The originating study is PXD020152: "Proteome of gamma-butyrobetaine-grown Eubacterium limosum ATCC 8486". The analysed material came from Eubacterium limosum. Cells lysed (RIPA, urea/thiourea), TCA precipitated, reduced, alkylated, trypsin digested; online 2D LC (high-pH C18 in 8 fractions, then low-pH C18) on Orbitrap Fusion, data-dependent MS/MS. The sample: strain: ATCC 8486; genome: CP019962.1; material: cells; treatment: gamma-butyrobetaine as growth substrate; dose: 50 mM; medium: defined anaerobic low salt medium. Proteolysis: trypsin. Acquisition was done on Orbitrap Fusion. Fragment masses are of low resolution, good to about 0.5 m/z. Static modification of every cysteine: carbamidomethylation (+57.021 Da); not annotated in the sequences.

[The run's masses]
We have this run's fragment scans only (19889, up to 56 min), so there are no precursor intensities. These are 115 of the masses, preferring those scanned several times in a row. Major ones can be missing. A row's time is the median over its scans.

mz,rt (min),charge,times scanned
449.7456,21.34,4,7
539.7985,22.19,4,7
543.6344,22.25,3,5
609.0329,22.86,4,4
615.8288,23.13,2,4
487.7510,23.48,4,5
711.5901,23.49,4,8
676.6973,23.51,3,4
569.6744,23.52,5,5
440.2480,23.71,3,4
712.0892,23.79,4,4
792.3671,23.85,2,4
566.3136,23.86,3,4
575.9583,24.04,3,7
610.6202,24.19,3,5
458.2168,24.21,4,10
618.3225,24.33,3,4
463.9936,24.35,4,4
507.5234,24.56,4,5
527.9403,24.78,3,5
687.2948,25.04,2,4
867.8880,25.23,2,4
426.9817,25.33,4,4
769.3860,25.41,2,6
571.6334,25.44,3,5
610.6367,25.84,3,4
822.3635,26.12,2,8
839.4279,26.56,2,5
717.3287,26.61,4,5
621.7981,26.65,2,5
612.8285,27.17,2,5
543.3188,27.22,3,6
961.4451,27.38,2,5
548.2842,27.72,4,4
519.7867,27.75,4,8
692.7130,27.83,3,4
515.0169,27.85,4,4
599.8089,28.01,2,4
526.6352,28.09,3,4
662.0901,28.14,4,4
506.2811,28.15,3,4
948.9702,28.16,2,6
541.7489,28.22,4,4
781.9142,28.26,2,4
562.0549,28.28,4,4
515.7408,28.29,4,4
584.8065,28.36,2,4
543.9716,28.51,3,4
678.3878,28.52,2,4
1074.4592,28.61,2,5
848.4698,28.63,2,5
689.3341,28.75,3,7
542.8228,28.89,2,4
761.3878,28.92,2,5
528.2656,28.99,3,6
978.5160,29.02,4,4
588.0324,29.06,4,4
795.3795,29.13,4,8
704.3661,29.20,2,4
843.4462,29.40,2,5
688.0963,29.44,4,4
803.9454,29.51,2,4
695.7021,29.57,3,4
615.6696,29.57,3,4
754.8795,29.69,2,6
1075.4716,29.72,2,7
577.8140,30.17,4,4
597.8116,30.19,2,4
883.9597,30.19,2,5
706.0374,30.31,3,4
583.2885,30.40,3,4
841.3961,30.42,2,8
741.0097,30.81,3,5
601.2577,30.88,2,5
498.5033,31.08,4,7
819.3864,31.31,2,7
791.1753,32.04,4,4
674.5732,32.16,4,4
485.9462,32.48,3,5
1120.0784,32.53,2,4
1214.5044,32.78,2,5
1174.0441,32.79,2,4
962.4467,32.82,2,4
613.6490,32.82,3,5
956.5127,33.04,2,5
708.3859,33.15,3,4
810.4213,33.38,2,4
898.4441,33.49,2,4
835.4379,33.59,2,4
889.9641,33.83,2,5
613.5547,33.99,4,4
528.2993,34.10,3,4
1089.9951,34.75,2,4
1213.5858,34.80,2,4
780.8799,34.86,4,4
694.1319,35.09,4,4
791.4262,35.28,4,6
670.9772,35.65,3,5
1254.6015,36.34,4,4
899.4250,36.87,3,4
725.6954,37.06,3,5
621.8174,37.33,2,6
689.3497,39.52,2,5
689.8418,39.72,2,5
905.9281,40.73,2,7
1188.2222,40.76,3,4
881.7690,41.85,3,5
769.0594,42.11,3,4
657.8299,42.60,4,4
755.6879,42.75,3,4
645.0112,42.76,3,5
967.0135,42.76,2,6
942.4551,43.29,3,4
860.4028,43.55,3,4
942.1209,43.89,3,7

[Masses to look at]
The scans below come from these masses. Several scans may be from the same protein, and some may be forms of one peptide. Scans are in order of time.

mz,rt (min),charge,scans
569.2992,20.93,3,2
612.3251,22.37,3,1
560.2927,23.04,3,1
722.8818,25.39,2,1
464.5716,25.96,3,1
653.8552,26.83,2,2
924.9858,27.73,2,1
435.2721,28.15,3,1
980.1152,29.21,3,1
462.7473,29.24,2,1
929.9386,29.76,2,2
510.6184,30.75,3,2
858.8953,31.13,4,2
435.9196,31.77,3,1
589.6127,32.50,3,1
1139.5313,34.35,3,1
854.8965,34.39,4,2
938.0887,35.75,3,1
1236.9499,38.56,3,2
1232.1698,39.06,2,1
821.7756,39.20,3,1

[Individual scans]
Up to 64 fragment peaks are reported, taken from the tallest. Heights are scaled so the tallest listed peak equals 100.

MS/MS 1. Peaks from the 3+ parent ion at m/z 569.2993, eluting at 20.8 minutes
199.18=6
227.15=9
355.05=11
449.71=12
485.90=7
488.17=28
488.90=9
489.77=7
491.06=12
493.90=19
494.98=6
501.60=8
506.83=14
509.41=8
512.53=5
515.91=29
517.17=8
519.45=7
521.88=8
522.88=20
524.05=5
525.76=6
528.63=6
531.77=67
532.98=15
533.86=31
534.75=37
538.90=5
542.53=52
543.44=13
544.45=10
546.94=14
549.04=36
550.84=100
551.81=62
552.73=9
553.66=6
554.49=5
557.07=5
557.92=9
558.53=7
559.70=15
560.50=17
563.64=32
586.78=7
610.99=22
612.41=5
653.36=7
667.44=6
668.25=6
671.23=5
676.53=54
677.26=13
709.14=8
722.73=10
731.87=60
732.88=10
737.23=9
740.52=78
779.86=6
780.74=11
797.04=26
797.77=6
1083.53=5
Peak annotations:
449.71 y7 2+
506.83 y8 2+ +N
542.53 y9 2+ +A
610.99 y10 2+ +H
676.53 y11 2+ +M
740.52 y12 2+ +Q
797.04 y13 2+ +L
531.77 y13 3+
227.15 b2 +IL
355.05 b3 +Q
737.23 b12 2+
780.74 b13 2+ +S
667.44 y11-H2O 2+
677.26 b6-NH3
199.18 a2
563.64 parent-H2O 3+
Sequence: ILQMHANHREEISK
Confidence in the match: very high
Source protein: Elongation factor G (fusA, A0AAC9QT44)

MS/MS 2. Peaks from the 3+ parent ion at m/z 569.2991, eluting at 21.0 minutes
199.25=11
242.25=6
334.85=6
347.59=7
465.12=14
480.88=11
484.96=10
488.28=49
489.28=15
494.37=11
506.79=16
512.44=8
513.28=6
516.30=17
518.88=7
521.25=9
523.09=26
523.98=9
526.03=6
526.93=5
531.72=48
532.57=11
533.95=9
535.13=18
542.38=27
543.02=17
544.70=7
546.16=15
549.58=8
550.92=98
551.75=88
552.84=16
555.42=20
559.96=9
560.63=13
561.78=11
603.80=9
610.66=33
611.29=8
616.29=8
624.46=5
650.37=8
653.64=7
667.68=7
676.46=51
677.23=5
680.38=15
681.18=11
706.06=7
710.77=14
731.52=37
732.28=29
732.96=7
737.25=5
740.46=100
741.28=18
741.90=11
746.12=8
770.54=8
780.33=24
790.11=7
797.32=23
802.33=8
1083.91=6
The same precursor as scan 1 and at about the same time. Shared peaks include that scan's b13 2+, y8 2+, y10 2+, y11 2+, y12 2+, y13 2+ and y13 3+.
Peak annotations:
506.79 y8 2+
610.66 y10 2+ +HA
676.46 y11 2+ +M
740.46 y12 2+ +Q
797.32 y13 2+ +L
531.72 y13 3+
616.29 b10 2+
680.38 b11 2+ +E
780.33 b13 2+ +IS
731.52 y12-H2O 2+
199.25 a2
542.38 y9 2+ or b9-H2O 2+
Sequence: ILQMHANHREEISK
Confidence in the match: very high
Source protein: Elongation factor G (fusA, A0AAC9QT44)

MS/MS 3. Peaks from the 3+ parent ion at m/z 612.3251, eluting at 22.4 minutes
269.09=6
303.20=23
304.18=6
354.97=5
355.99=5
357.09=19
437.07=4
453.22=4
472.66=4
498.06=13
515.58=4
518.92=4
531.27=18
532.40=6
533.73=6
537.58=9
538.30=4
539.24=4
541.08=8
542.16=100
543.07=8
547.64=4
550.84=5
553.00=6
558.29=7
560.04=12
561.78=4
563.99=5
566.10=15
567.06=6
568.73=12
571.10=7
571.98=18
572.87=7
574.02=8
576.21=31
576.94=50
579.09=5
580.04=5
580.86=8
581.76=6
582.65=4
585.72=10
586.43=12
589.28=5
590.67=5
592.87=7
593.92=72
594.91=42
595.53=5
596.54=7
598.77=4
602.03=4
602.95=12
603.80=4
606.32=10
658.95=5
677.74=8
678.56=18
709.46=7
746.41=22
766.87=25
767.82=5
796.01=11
Peak annotations:
303.20 y2 +KR
576.21 y5 +GTD
538.30 y10 2+
574.02 y11 2+ +A
677.74 y13 2+ +HA
746.41 y14 2+ +H
498.06 y14 3+
796.01 y15 2+ +V
531.27 y15 3+
568.73 y16 3+ +L
537.58 b10 2+
766.87 b15 2+
571.98 b11-H2O 2+
606.32 parent-H2O 3+
Sequence: MLVHHAALAESVGTDKR
Confidence in the match: very high
Source protein: Ribonuclease J (rnj, A0ABT5UKA3)

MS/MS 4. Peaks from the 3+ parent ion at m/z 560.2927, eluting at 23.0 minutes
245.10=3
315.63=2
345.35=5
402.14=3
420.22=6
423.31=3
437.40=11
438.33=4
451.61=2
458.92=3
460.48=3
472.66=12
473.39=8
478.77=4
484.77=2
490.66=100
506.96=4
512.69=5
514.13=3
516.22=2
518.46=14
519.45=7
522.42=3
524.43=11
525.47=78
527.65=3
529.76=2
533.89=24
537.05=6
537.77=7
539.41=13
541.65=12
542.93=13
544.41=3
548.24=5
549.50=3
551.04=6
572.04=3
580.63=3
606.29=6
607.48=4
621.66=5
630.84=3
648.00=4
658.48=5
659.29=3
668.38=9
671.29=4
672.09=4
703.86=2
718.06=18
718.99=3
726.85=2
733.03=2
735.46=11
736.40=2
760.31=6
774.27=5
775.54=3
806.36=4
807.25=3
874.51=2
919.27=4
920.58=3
Relative to scan 3, this peptide measures about 156.10 Da lighter. Moved by the same mass, divided by the ion's charge: that scan's y5 to 420.22 (y4 here), y14 2+ to 668.38 (y13 2+ here), y15 2+ to 718.06 (y14 2+ here).
Peak annotations:
420.22 y4
606.29 y6 +SV
735.46 y7 +E
806.36 y8 +A
668.38 y13 2+
718.06 y14 2+ +V
760.31 b7
437.40 b8 2+ +L
472.66 b9 2+ +A
736.40 y7 13C
Sequence: MLVHHAALAESVGTDK
Confidence in the match: very high
Source protein: Ribonuclease J (rnj, A0ABT5UKA3)

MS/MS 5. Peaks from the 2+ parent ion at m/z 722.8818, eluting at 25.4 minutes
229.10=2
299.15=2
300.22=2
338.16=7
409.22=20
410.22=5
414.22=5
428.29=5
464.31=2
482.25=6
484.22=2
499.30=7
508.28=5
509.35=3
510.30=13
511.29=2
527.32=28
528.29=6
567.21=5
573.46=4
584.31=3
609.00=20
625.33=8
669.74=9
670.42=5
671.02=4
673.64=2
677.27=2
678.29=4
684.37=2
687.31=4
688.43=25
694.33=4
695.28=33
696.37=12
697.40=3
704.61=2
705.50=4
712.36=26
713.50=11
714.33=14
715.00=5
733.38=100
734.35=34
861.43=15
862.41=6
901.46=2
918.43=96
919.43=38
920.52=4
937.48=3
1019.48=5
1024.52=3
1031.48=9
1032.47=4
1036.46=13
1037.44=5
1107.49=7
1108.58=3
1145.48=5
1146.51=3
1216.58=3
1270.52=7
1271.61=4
Peak annotations:
338.16 y2 +YR
409.22 y3 +A
508.28 y4 +V
733.38 y6 +PQ
861.43 y7 +Q
918.43 y8 +G
1031.48 y9 +I
1145.48 y10 +N
573.46 y10 2+
1216.58 y11 +A
609.00 y11 2+
229.10 b2 +VE
300.22 b3 +A
414.22 b4 +N
527.32 b5 +I
584.31 b6 +G
712.36 b7 +Q
937.48 b9 +PQ
1036.46 b10 +V
1107.49 b11 +A
1270.52 b12 +Y
901.46 y8-NH3
510.30 b5-NH3
567.21 b6-NH3
694.33 b7-H2O
695.28 b7-NH3
1019.48 b10-NH3
499.30 a5
684.37 a7
410.22 y3 13C
511.29 b5-NH3 13C
528.29 b5 13C
696.37 b7-NH3 13C
713.50 b7 13C
734.35 y6 13C
862.41 y7 13C
919.43 y8 13C
1032.47 y9 13C
1037.44 b10 13C
1108.58 b11 13C
1146.51 y10 13C
1271.61 b12 13C
Sequence: VEANIGQPQVAYR
Confidence in the match: very high
Source protein: Elongation factor G (fusA, A0AAC9QT44)

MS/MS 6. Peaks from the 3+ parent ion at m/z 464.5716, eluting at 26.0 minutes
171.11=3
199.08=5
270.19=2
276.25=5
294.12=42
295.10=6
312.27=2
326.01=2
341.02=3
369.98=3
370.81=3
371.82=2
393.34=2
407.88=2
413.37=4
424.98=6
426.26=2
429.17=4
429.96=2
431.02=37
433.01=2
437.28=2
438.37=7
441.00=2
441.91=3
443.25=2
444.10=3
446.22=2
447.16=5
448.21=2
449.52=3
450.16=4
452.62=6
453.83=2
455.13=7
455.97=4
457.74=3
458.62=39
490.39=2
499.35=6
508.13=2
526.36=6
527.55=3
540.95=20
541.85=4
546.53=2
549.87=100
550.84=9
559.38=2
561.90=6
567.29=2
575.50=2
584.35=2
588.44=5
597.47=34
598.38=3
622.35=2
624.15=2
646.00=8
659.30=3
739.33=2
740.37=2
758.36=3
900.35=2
Peak annotations:
294.12 y2 +FK
567.29 y5 +TGD
426.26 y7 2+ +FH
526.36 y9 2+ +TV
561.90 y10 2+ +A
597.47 y11 2+ +A
646.00 y12 2+ +P
431.02 y12 3+
199.08 b2 +TP
270.19 b3 +A
341.02 b4 +A
413.37 b8 2+
549.87 b11 2+ +TGD
540.95 b11-H2O 2+
458.62 parent-H2O 3+
Sequence: TPAATVFHTGDFK
Confidence in the match: very high
Source protein: Ribonuclease J (rnj, A0ABT5UKA3)

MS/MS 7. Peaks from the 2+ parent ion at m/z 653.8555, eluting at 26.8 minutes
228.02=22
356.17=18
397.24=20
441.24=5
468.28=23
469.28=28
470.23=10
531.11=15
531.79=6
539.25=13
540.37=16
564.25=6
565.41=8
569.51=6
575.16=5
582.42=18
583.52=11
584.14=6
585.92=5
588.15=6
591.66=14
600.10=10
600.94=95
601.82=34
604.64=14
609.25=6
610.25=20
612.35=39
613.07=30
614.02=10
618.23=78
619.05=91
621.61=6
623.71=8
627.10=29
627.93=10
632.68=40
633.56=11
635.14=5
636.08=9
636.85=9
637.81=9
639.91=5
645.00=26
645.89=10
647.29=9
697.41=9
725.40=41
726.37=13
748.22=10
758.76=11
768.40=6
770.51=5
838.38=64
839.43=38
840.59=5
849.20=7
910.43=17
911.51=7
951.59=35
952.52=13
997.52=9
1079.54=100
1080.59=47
Peak annotations:
397.24 y3 +SYK
468.28 y4 +A
539.25 y5 +A
610.25 y6 +A
725.40 y7 +D
838.38 y8 +I
951.59 y9 +I
1079.54 y10 +Q
540.37 y10 2+
228.02 b2 +VQ
356.17 b3 +Q
469.28 b4 +I
582.42 b5 +I
697.41 b6 +D
768.40 b7 +A
910.43 b9 +AA
997.52 b10 +S
564.25 b5-H2O
565.41 b5-NH3
441.24 a4
645.00 parent-H2O 2+
470.23 b4 13C
726.37 y7 13C
911.51 b9 13C
952.52 y9 13C
1080.59 y10 13C
Sequence: VQQIIDAAASYK
Confidence in the match: very high
Source protein: Ribonuclease J (rnj, A0ABT5UKA3)

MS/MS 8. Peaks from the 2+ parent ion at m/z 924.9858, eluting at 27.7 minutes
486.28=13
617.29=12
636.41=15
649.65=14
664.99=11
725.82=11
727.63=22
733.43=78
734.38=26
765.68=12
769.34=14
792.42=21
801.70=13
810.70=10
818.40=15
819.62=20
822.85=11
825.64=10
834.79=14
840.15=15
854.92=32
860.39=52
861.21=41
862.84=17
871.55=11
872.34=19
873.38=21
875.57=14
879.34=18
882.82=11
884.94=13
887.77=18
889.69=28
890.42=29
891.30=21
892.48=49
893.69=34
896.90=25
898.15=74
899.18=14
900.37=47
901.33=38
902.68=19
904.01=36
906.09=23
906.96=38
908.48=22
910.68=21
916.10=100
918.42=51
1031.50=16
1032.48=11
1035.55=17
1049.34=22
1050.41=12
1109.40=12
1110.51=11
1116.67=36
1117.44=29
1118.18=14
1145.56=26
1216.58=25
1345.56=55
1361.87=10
Relative to scan 5, this peptide measures about 404.21 Da heavier. The peaks in common include that scan's y6, y8, y9, y10 and y11. Moved by the same mass: that scan's b4 to 818.40 (b7 here), b7 to 1116.67 (b10 here).
Peak annotations:
636.41 y5
733.43 y6 +P
918.42 y8 +GQ
1031.50 y9 +I
1145.56 y10 +N
1216.58 y11 +A
1345.56 y12 +E
860.39 y15 2+ +FKV
818.40 b7
1116.67 b10 +IGQ
486.28 b4-H2O
916.10 parent-H2O 2+
734.38 y6 13C
1032.48 y9 13C
Sequence: EFKVEANIGQPQVAYR
Confidence in the match: very high
Source protein: Elongation factor G (fusA, A0AAC9QT44)

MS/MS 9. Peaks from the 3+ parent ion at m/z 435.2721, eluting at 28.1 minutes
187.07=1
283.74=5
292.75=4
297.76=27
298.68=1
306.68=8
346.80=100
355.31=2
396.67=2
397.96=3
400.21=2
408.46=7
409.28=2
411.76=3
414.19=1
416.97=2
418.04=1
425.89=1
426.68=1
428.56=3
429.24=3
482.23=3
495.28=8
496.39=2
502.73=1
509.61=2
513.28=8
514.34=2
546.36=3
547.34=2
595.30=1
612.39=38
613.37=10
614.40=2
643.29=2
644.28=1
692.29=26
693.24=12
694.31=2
Peak annotations:
482.23 y4
692.29 y6 +PI
346.80 y6 2+
513.28 b5
612.39 b6 +V
306.68 b6 2+
411.76 b8 2+ +PI
495.28 b5-H2O
297.76 b6-H2O 2+
496.39 b5-H2O 13C
514.34 b5 13C
613.37 b6 13C
693.24 y6 13C
Sequence: KLGITVPIYATK
Confidence in the match: high
Source protein: Ribonuclease J (rnj, A0ABT5UKA3)

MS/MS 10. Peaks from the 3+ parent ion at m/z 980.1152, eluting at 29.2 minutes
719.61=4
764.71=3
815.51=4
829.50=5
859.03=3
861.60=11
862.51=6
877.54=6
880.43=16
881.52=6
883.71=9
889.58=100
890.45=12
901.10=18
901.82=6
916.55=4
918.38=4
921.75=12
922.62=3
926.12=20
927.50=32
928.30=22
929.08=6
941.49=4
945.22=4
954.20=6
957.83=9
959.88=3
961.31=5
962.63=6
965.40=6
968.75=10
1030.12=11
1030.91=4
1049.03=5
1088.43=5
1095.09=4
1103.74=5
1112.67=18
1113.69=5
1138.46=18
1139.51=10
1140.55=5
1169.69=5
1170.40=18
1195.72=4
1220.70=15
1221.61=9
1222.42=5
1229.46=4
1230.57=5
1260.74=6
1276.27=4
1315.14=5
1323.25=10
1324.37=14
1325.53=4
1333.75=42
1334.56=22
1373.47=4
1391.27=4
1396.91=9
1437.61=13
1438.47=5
Peak annotations:
880.43 y8
1138.46 y10 +EE
1437.61 y13 +PSD
861.60 y15 2+ +RK
926.12 y16 2+ +E
1112.67 y19 2+ +EED
1170.40 y20 2+ +D
1220.70 y21 2+ +T
1333.75 y23 2+ +PE
889.58 y23 3+
927.50 y24 3+ +N
1088.43 b10
1373.47 b12 +ER
901.10 b16 2+
965.40 b17 2+ +E
1030.12 b18 2+ +E
1323.25 b24 2+
1396.91 b25 2+ +F
881.52 y8 13C
1139.51 y10 13C
1438.47 y13 13C
Sequence: GTNPETDEEDERKPSDEEPFSALAFK
Confidence in the match: very high
Source protein: Elongation factor G (fusA, A0AAC9QT44)

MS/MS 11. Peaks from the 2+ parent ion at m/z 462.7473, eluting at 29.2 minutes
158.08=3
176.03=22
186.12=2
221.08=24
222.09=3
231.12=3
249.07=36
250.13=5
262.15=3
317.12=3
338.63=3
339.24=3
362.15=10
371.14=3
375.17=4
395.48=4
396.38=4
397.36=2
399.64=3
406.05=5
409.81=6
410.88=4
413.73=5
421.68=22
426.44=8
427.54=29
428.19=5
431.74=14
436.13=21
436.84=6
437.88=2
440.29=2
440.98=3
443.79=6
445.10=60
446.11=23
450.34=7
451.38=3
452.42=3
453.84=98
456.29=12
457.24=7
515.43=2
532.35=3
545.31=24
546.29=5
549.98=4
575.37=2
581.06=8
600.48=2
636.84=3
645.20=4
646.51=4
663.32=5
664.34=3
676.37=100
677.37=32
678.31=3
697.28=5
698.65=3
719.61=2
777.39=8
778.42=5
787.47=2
Peak annotations:
262.15 y2 +DK
375.17 y3 +I
545.31 y5 +GL
676.37 y6 +M
777.39 y7 +T
249.07 b2 +FT
663.32 b6
231.12 b2-H2O
362.15 b3-H2O
221.08 a2
453.84 parent-H2O 2+
546.29 y5 13C
677.37 y6 13C
Sequence: FTMGLIDK
Confidence in the match: very high
Source protein: Ribonuclease J (rnj, A0ABT5UKA3)

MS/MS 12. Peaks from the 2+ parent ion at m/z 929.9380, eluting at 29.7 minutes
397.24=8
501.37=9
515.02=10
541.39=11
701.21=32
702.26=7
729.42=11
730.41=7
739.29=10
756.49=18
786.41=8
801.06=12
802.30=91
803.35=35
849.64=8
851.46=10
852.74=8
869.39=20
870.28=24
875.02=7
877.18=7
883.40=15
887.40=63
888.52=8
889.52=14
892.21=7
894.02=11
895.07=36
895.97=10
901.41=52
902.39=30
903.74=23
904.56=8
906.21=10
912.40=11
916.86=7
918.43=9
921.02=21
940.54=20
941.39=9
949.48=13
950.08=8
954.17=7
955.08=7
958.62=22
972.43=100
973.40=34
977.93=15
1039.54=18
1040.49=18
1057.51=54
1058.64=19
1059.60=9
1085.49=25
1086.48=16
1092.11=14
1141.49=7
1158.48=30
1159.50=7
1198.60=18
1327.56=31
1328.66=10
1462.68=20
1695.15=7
Peak annotations:
397.24 y3 +SYK
541.39 y5 +GS
701.21 y6 +C
802.30 y7 +T
901.41 y8 +V
972.43 y9 +A
1085.49 y10 +I
1198.60 y11 +L
1327.56 y12 +E
887.40 b8
1057.51 b10 +AV
1158.48 b11 +T
1462.68 b14 +CGS
883.40 y8-H2O
515.02 b5-NH3
869.39 b8-H2O
870.28 b8-NH3
1039.54 b10-H2O
1141.49 b11-NH3
921.02 parent-H2O 2+
702.26 y6 13C
803.35 y7 13C
888.52 b8 13C
902.39 y8 13C
973.40 y9 13C
1058.64 b10 13C
1086.48 y10 13C
1159.50 b11 13C
1328.66 y12 13C
Sequence: GTCNVELIAVTCGSSYK
Confidence in the match: very high
Source protein: Elongation factor G (fusA, A0AAC9QT44)

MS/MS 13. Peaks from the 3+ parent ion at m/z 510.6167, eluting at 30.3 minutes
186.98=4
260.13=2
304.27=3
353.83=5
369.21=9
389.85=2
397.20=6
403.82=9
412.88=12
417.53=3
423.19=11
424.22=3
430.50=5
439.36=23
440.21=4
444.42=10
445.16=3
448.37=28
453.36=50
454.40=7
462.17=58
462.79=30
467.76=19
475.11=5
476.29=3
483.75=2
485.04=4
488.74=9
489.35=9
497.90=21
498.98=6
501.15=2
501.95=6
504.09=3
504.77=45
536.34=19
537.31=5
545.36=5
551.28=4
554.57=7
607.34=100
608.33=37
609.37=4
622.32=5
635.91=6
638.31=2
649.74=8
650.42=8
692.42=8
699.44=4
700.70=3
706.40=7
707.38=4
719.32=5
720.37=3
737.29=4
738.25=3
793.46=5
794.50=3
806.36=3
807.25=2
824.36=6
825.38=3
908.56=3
Peak annotations:
260.13 y2 +IK
423.19 y3 +Y
536.34 y4 +L
607.34 y5 +A
706.40 y6 +V
793.46 y7 +S
397.20 y7 2+
908.56 y8 +D
551.28 b5
622.32 b6 +A
737.29 b7 +D
369.21 b7 2+
824.36 b8 +S
412.88 b8 2+
462.17 b9 2+ +V
497.90 b10 2+ +A
635.91 b12 2+ +LY
692.42 b13 2+ +I
649.74 y12-H2O 2+
403.82 b8-H2O 2+
453.36 b9-H2O 2+
488.74 b10-H2O 2+
504.77 parent-H2O 3+
424.22 y3 13C
537.31 y4 13C
608.33 y5 13C
707.38 y6 13C
794.50 y7 13C
825.38 b8 13C
Sequence: VNHSIADSVALYIK
Confidence in the match: very high
Source protein: Ribonuclease J (rnj, A0ABT5UKA3)

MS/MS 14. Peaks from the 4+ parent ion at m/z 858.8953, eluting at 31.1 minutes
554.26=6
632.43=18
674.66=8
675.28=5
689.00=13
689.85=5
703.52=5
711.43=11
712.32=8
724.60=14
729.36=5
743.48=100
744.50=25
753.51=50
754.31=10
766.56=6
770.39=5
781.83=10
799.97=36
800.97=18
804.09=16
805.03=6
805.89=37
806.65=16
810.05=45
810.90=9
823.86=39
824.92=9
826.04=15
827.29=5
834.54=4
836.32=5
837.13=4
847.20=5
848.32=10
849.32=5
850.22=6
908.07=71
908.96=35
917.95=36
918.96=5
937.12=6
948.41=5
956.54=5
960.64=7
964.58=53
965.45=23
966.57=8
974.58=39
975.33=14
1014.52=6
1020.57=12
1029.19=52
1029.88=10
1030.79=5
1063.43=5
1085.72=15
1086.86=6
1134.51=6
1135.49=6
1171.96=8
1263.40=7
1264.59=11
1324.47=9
Peak annotations:
554.26 y4
743.48 y12 2+
799.97 y13 2+ +I
908.07 y15 2+ +TD
964.58 y16 2+ +I
1029.19 y17 2+ +E
1085.72 y18 2+ +I
948.41 b8
1134.51 b10 +GE
632.43 b11 2+ +E
689.00 b12 2+ +I
753.51 b13 2+ +E
810.05 b14 2+ +I
917.95 b16 2+ +TD
974.58 b17 2+ +I
848.32 y14-H2O 2+
Sequence: AEIYKDDLGEEIEITDIPDDM(ox)KEEAESYR
Confidence in the match: high
Source protein: Elongation factor G (fusA, A0AAC9QT44)

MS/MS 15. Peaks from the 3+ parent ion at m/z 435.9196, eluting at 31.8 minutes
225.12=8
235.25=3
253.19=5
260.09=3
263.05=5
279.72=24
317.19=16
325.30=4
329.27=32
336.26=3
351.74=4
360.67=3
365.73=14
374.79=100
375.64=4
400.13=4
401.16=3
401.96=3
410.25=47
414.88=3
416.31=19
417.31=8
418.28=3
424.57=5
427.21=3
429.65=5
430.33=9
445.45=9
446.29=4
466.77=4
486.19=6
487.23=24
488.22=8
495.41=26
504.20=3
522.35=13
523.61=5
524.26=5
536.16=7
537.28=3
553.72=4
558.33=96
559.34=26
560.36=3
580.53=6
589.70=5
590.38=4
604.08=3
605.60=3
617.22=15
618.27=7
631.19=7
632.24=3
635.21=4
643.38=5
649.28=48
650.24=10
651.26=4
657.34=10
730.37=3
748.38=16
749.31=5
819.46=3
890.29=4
Peak annotations:
260.09 y2 +LK
317.19 y3 +G
416.31 y4 +V
487.23 y5 +A
558.33 y6 +A
279.72 y6 2+
657.34 y7 +V
329.27 y7 2+
522.35 y11 2+
263.05 b2 +VY
536.16 b5 +TGD
649.28 b6 +I
748.38 b7 +V
374.79 b7 2+
819.46 b8 +A
410.25 b8 2+
495.41 b10 2+ +AV
730.37 b7-H2O
365.73 b7-H2O 2+
336.26 a3
417.31 y4 13C
488.22 y5 13C
537.28 b5 13C
559.34 y6 13C
650.24 b6 13C
749.31 b7 13C
Sequence: VYTGDIVAAVGLK
Confidence in the match: very high
Source protein: Elongation factor G (fusA, A0AAC9QT44)

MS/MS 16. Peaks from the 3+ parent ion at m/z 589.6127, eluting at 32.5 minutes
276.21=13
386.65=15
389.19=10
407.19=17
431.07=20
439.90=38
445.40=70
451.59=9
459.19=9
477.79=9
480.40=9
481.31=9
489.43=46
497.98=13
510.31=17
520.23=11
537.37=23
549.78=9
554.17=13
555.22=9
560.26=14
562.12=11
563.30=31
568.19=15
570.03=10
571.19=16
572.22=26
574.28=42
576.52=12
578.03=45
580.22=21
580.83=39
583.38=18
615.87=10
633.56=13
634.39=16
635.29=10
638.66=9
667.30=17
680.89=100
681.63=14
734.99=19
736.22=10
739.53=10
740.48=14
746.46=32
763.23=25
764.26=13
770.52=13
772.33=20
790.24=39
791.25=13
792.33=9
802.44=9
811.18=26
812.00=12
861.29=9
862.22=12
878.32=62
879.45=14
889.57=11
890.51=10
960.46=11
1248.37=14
Peak annotations:
276.21 y2 +EK
407.19 y3 +M
520.23 y4 +L
634.39 y5 +N
763.23 y6 +E
878.32 y7 +D
439.90 y7 2+
489.43 y8 2+ +V
554.17 y9 2+ +E
574.28 b5
790.24 b7 +SE
889.57 b8 +V
445.40 b8 2+
680.89 b12 2+
746.46 b13 2+ +M
811.18 b14 2+ +E
389.19 y3-H2O
772.33 b7-H2O
764.26 y6 13C
791.25 b7 13C
879.45 y7 13C
Sequence: M(ox)LEALSEVDENLMEK
Confidence in the match: very high
Source protein: Elongation factor G (fusA, A0AAC9QT44)

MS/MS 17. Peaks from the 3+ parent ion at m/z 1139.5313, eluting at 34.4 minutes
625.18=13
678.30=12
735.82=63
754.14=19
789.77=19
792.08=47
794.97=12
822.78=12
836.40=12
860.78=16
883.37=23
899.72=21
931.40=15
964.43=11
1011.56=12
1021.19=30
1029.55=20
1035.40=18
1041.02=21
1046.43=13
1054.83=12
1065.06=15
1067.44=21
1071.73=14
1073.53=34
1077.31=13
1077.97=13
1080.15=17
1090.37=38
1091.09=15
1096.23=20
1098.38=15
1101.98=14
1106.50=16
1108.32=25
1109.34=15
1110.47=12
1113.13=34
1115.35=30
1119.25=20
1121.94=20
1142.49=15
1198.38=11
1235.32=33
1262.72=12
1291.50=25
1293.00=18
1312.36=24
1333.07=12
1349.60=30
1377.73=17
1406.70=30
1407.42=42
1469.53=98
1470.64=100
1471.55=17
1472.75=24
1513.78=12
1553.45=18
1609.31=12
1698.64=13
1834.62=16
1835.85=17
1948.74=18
Compared with scan 14, this peptide measures about 15.98 Da lighter. Shifted by that mass, divided by the ion's charge: that scan's y13 2+ to 792.08, y17 2+ to 1021.19, y18 2+ to 1077.31.
Peak annotations:
625.18 y5
754.14 y6 +E
883.37 y7 +E
1011.56 y8 +K
1142.49 y9 +M
1469.53 y12 +PDD
792.08 y13 2+ +I
1021.19 y17 2+
1077.31 y18 2+ +I
1235.32 y21 2+ +GEE
1291.50 y22 2+ +L
1349.60 y23 2+ +D
1406.70 y24 2+ +D
1470.64 y25 2+ +K
1035.40 y26 3+ +Y
860.78 b15 2+
1071.73 b19-H2O 2+
1106.50 a10
899.72 y15 2+ or y23 3+
931.40 b8-NH3 or b24 3+
Sequence: AEIYKDDLGEEIEITDIPDDMKEEAESYR
Confidence in the match: very high
Source protein: Elongation factor G (fusA, A0AAC9QT44)

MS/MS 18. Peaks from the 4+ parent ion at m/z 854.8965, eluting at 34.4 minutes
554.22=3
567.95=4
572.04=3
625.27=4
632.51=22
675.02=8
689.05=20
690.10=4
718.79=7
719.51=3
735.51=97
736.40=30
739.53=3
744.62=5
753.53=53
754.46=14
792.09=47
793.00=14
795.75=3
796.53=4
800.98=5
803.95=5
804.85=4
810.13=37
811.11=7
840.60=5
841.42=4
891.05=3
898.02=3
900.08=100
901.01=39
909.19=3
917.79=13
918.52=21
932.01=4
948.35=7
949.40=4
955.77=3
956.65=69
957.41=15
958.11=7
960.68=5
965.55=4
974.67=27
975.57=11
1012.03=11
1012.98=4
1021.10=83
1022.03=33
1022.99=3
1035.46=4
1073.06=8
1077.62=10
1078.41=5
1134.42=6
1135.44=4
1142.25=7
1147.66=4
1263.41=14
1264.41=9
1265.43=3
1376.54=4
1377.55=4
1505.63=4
The same neutral mass as scan 17, at another charge and at about the same time. The peaks in common include scan 17's y5, y13 2+, y17 2+ and y18 2+.
Peak annotations:
554.22 y4
625.27 y5 +A
735.51 y12 2+
792.09 y13 2+ +I
900.08 y15 2+ +TD
956.65 y16 2+ +I
1021.10 y17 2+ +E
1077.62 y18 2+ +I
948.35 b8
1134.42 b10 +GE
567.95 b10 2+
1263.41 b11 +E
632.51 b11 2+
1376.54 b12 +I
689.05 b12 2+
1505.63 b13 +E
753.53 b13 2+
810.13 b14 2+ +I
917.79 b16 2+ +TD
974.67 b17 2+ +I
1012.03 y17-H2O 2+
949.40 b8 13C
1135.44 b10 13C
1264.41 b11 13C
Sequence: AEIYKDDLGEEIEITDIPDDMKEEAESYR
Confidence in the match: very high
Source protein: Elongation factor G (fusA, A0AAC9QT44)

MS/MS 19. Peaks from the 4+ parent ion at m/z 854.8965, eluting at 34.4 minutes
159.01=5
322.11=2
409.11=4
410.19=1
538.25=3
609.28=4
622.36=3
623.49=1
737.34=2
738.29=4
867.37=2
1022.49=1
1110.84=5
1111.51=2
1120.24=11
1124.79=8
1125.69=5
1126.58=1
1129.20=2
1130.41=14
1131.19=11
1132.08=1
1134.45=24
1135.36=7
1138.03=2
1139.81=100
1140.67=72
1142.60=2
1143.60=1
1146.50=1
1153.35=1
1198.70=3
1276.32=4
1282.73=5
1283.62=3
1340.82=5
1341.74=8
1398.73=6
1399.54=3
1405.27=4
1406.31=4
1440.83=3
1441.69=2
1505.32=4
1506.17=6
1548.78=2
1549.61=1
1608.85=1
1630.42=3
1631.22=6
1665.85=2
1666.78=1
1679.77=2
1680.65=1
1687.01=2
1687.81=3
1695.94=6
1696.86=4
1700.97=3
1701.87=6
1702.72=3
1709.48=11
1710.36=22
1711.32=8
Peak annotations:
1134.45 b10
1282.73 y22-H2O 2+
1701.87 b15-H2O
1135.36 b10 13C
Sequence: AEIYKDDLGEEIEITDIPDDMKEEAESYR
Confidence in the match: low
Source protein: Elongation factor G (fusA, A0AAC9QT44), if the peptide is right

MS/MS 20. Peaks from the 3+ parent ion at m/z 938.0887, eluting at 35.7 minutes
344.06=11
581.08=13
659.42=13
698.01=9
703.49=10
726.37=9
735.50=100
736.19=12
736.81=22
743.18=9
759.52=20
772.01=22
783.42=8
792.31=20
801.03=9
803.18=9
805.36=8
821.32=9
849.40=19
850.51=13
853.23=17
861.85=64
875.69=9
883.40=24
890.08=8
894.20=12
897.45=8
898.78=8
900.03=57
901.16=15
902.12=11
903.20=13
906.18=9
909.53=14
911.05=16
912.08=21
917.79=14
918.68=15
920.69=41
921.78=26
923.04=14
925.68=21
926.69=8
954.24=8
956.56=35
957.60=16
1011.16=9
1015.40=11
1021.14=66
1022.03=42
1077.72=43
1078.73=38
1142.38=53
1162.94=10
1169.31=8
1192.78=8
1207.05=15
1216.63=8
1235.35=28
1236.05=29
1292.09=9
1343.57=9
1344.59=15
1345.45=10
Against scan 18, this peptide measures about 604.31 Da lighter. Shared peaks include that scan's y12 2+, y15 2+, y16 2+, y17 2+ and y18 2+. Moved by the same mass: that scan's b8 to 344.06 (b3 here), b12 to 772.01 (b7 here).
Peak annotations:
1011.16 y8
1142.38 y9 +M
735.50 y12 2+ +PDD
849.40 y14 2+ +DI
900.03 y15 2+ +T
956.56 y16 2+ +I
1021.14 y17 2+ +E
1077.72 y18 2+ +I
1235.35 y21 2+ +GEE
344.06 b3 +DDL
772.01 b7
1343.57 b12
736.19 y6-H2O
Sequence: DDLGEEIEITDIPDDMKEEAESYR
Confidence in the match: very high
Source protein: Elongation factor G (fusA, A0AAC9QT44)

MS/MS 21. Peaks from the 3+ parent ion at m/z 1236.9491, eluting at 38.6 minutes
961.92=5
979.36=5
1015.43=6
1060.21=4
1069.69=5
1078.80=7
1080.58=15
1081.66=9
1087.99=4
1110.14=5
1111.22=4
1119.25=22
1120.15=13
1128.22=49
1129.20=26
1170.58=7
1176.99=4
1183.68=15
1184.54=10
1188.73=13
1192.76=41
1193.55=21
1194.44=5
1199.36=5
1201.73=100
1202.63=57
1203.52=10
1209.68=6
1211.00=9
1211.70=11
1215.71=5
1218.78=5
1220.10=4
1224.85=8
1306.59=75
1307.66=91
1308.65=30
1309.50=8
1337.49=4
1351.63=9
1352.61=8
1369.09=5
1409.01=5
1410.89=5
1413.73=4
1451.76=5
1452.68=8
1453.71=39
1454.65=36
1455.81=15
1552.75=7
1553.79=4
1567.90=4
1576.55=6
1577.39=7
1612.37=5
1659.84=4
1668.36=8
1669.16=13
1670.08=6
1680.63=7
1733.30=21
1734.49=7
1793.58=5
Peak annotations:
1080.58 y10
1209.68 y11 +E
1306.59 y12 +P
1453.71 y13 +F
1552.75 y14 +V
1351.63 y24 2+
1201.73 b22 2+
1668.36 b31 2+
1733.30 b32 2+ +E
1119.25 b21-H2O 2+ or y20-H2O 2+
1128.22 y20 2+ or b21 2+
1081.66 y10 13C
1454.65 y13 13C
1553.79 y14 13C
Sequence: DTTTGDTLSDPDHPIILESM(ox)VFPEPVIDVAIEPK picked at isotope +1
Confidence in the match: high
Source protein: Elongation factor G (fusA, A0AAC9QT44)

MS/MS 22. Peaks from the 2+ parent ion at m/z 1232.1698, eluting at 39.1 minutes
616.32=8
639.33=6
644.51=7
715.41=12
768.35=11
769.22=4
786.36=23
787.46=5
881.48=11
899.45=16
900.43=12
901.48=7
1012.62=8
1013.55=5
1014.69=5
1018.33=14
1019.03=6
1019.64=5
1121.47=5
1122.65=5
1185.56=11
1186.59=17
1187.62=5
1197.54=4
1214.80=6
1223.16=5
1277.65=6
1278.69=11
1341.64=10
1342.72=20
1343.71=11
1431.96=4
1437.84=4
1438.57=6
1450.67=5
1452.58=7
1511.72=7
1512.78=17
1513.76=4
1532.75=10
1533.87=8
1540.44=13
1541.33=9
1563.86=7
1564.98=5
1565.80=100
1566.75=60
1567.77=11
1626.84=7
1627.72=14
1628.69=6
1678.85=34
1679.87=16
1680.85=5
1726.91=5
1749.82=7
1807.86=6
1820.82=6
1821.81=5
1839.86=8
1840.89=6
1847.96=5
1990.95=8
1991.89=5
Peak annotations:
616.32 y5
901.48 y8 +GN(deam)I
1186.59 y11 +GDI
1342.72 y13 +GV
1512.78 y15 +GL
1627.72 y16 +D
1726.91 y17 +V
1839.86 y18 +L
1121.47 b11
1277.65 b13 +GV
1847.96 b19
1437.84 y14-H2O
1223.16 parent-H2O 2+
1122.65 b11 13C
1187.62 y11 13C
1343.71 y13 13C
1513.76 y15 13C
1628.69 y16 13C
1840.89 y18 13C
Sequence: VQAEPVLVDGLGVGDIGN(deam)IVLNDR
Confidence in the match: moderate
Competing matches: VQAEPVLVDGLGVGDIGNIVLNDR picked at isotope +1, very low
The extra dalton could be deamidation or an isotope peak.
Source protein: Ribonuclease J (rnj, A0ABT5UKA3)

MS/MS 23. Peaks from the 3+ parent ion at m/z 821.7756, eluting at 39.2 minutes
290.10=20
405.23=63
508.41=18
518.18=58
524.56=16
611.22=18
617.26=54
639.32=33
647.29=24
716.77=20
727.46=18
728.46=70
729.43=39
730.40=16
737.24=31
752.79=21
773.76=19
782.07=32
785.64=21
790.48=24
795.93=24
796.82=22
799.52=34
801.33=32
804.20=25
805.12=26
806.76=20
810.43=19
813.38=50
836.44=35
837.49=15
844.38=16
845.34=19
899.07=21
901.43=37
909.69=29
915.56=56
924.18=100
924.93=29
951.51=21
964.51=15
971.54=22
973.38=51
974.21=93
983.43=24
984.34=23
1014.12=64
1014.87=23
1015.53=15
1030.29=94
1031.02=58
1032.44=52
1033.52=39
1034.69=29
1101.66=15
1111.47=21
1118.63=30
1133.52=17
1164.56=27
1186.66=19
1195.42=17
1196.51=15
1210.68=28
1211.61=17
Peak annotations:
290.10 y2 +DR
405.23 y3 +N(deam)
518.18 y4 +L
617.26 y5 +V
730.40 y6 +I
844.38 y7 +N
901.43 y8 +G
1186.66 y11 +GDI
728.46 y14 2+ +LGV
1118.63 y22 2+
737.24 b7
836.44 b8 +V
951.51 b9 +D
639.32 b13 2+
782.07 b16 2+ +GDI
810.43 b17 2+ +G
924.18 b19 2+ +NI
973.38 b20 2+ +V
1030.29 b21 2+ +L
1111.47 y10-H2O
801.33 b17-H2O 2+
964.51 b20-H2O 2+
837.49 b8 13C
Sequence: VQAEPVLVDGLGVGDIGNIVLN(deam)DR
Confidence in the match: high
Source protein: Ribonuclease J (rnj, A0ABT5UKA3)

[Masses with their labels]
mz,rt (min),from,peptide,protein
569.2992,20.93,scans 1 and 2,ILQMHANHREEISK,fusA
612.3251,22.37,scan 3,MLVHHAALAESVGTDKR,rnj
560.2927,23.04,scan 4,MLVHHAALAESVGTDK,rnj
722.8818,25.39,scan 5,VEANIGQPQVAYR,fusA
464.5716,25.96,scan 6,TPAATVFHTGDFK,rnj
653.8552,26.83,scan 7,VQQIIDAAASYK,rnj
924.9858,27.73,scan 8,EFKVEANIGQPQVAYR,fusA
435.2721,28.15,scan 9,KLGITVPIYATK,rnj
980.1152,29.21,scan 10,GTNPETDEEDERKPSDEEPFSALAFK,fusA
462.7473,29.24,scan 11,FTMGLIDK,rnj
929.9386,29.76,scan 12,GTCNVELIAVTCGSSYK,fusA
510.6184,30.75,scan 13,VNHSIADSVALYIK,rnj
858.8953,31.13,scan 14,AEIYKDDLGEEIEITDIPDDM(ox)KEEAESYR,fusA
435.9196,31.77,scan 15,VYTGDIVAAVGLK,fusA
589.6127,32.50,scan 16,M(ox)LEALSEVDENLMEK,fusA
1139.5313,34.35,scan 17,AEIYKDDLGEEIEITDIPDDMKEEAESYR,fusA
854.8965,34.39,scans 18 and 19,AEIYKDDLGEEIEITDIPDDMKEEAESYR,fusA
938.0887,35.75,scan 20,DDLGEEIEITDIPDDMKEEAESYR,fusA
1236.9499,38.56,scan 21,DTTTGDTLSDPDHPIILESM(ox)VFPEPVIDVAIEPK picked at isotope +1,fusA
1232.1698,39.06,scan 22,VQAEPVLVDGLGVGDIGN(deam)IVLNDR (uncertain),rnj
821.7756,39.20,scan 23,VQAEPVLVDGLGVGDIGNIVLN(deam)DR,rnj

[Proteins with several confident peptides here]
- Scans 1, 2, 5, 8, 10, 12, 14, 15, 16, 17, 18, 20 and 21: 10 peptides of Elongation factor G (fusA, A0AAC9QT44). These scans cover residues 183-211, 214-228, 247-263, 289-314, 354-414 and 467-482 of its 691 residues. Scan 19 may belong here too.
- Scans 3, 4, 6, 7, 9, 11, 13, 22 and 23: 8 peptides of Ribonuclease J (rnj, A0ABT5UKA3). These scans cover residues 114-133, 167-193, 266-277, 423-439 and 463-486 of its 581 residues.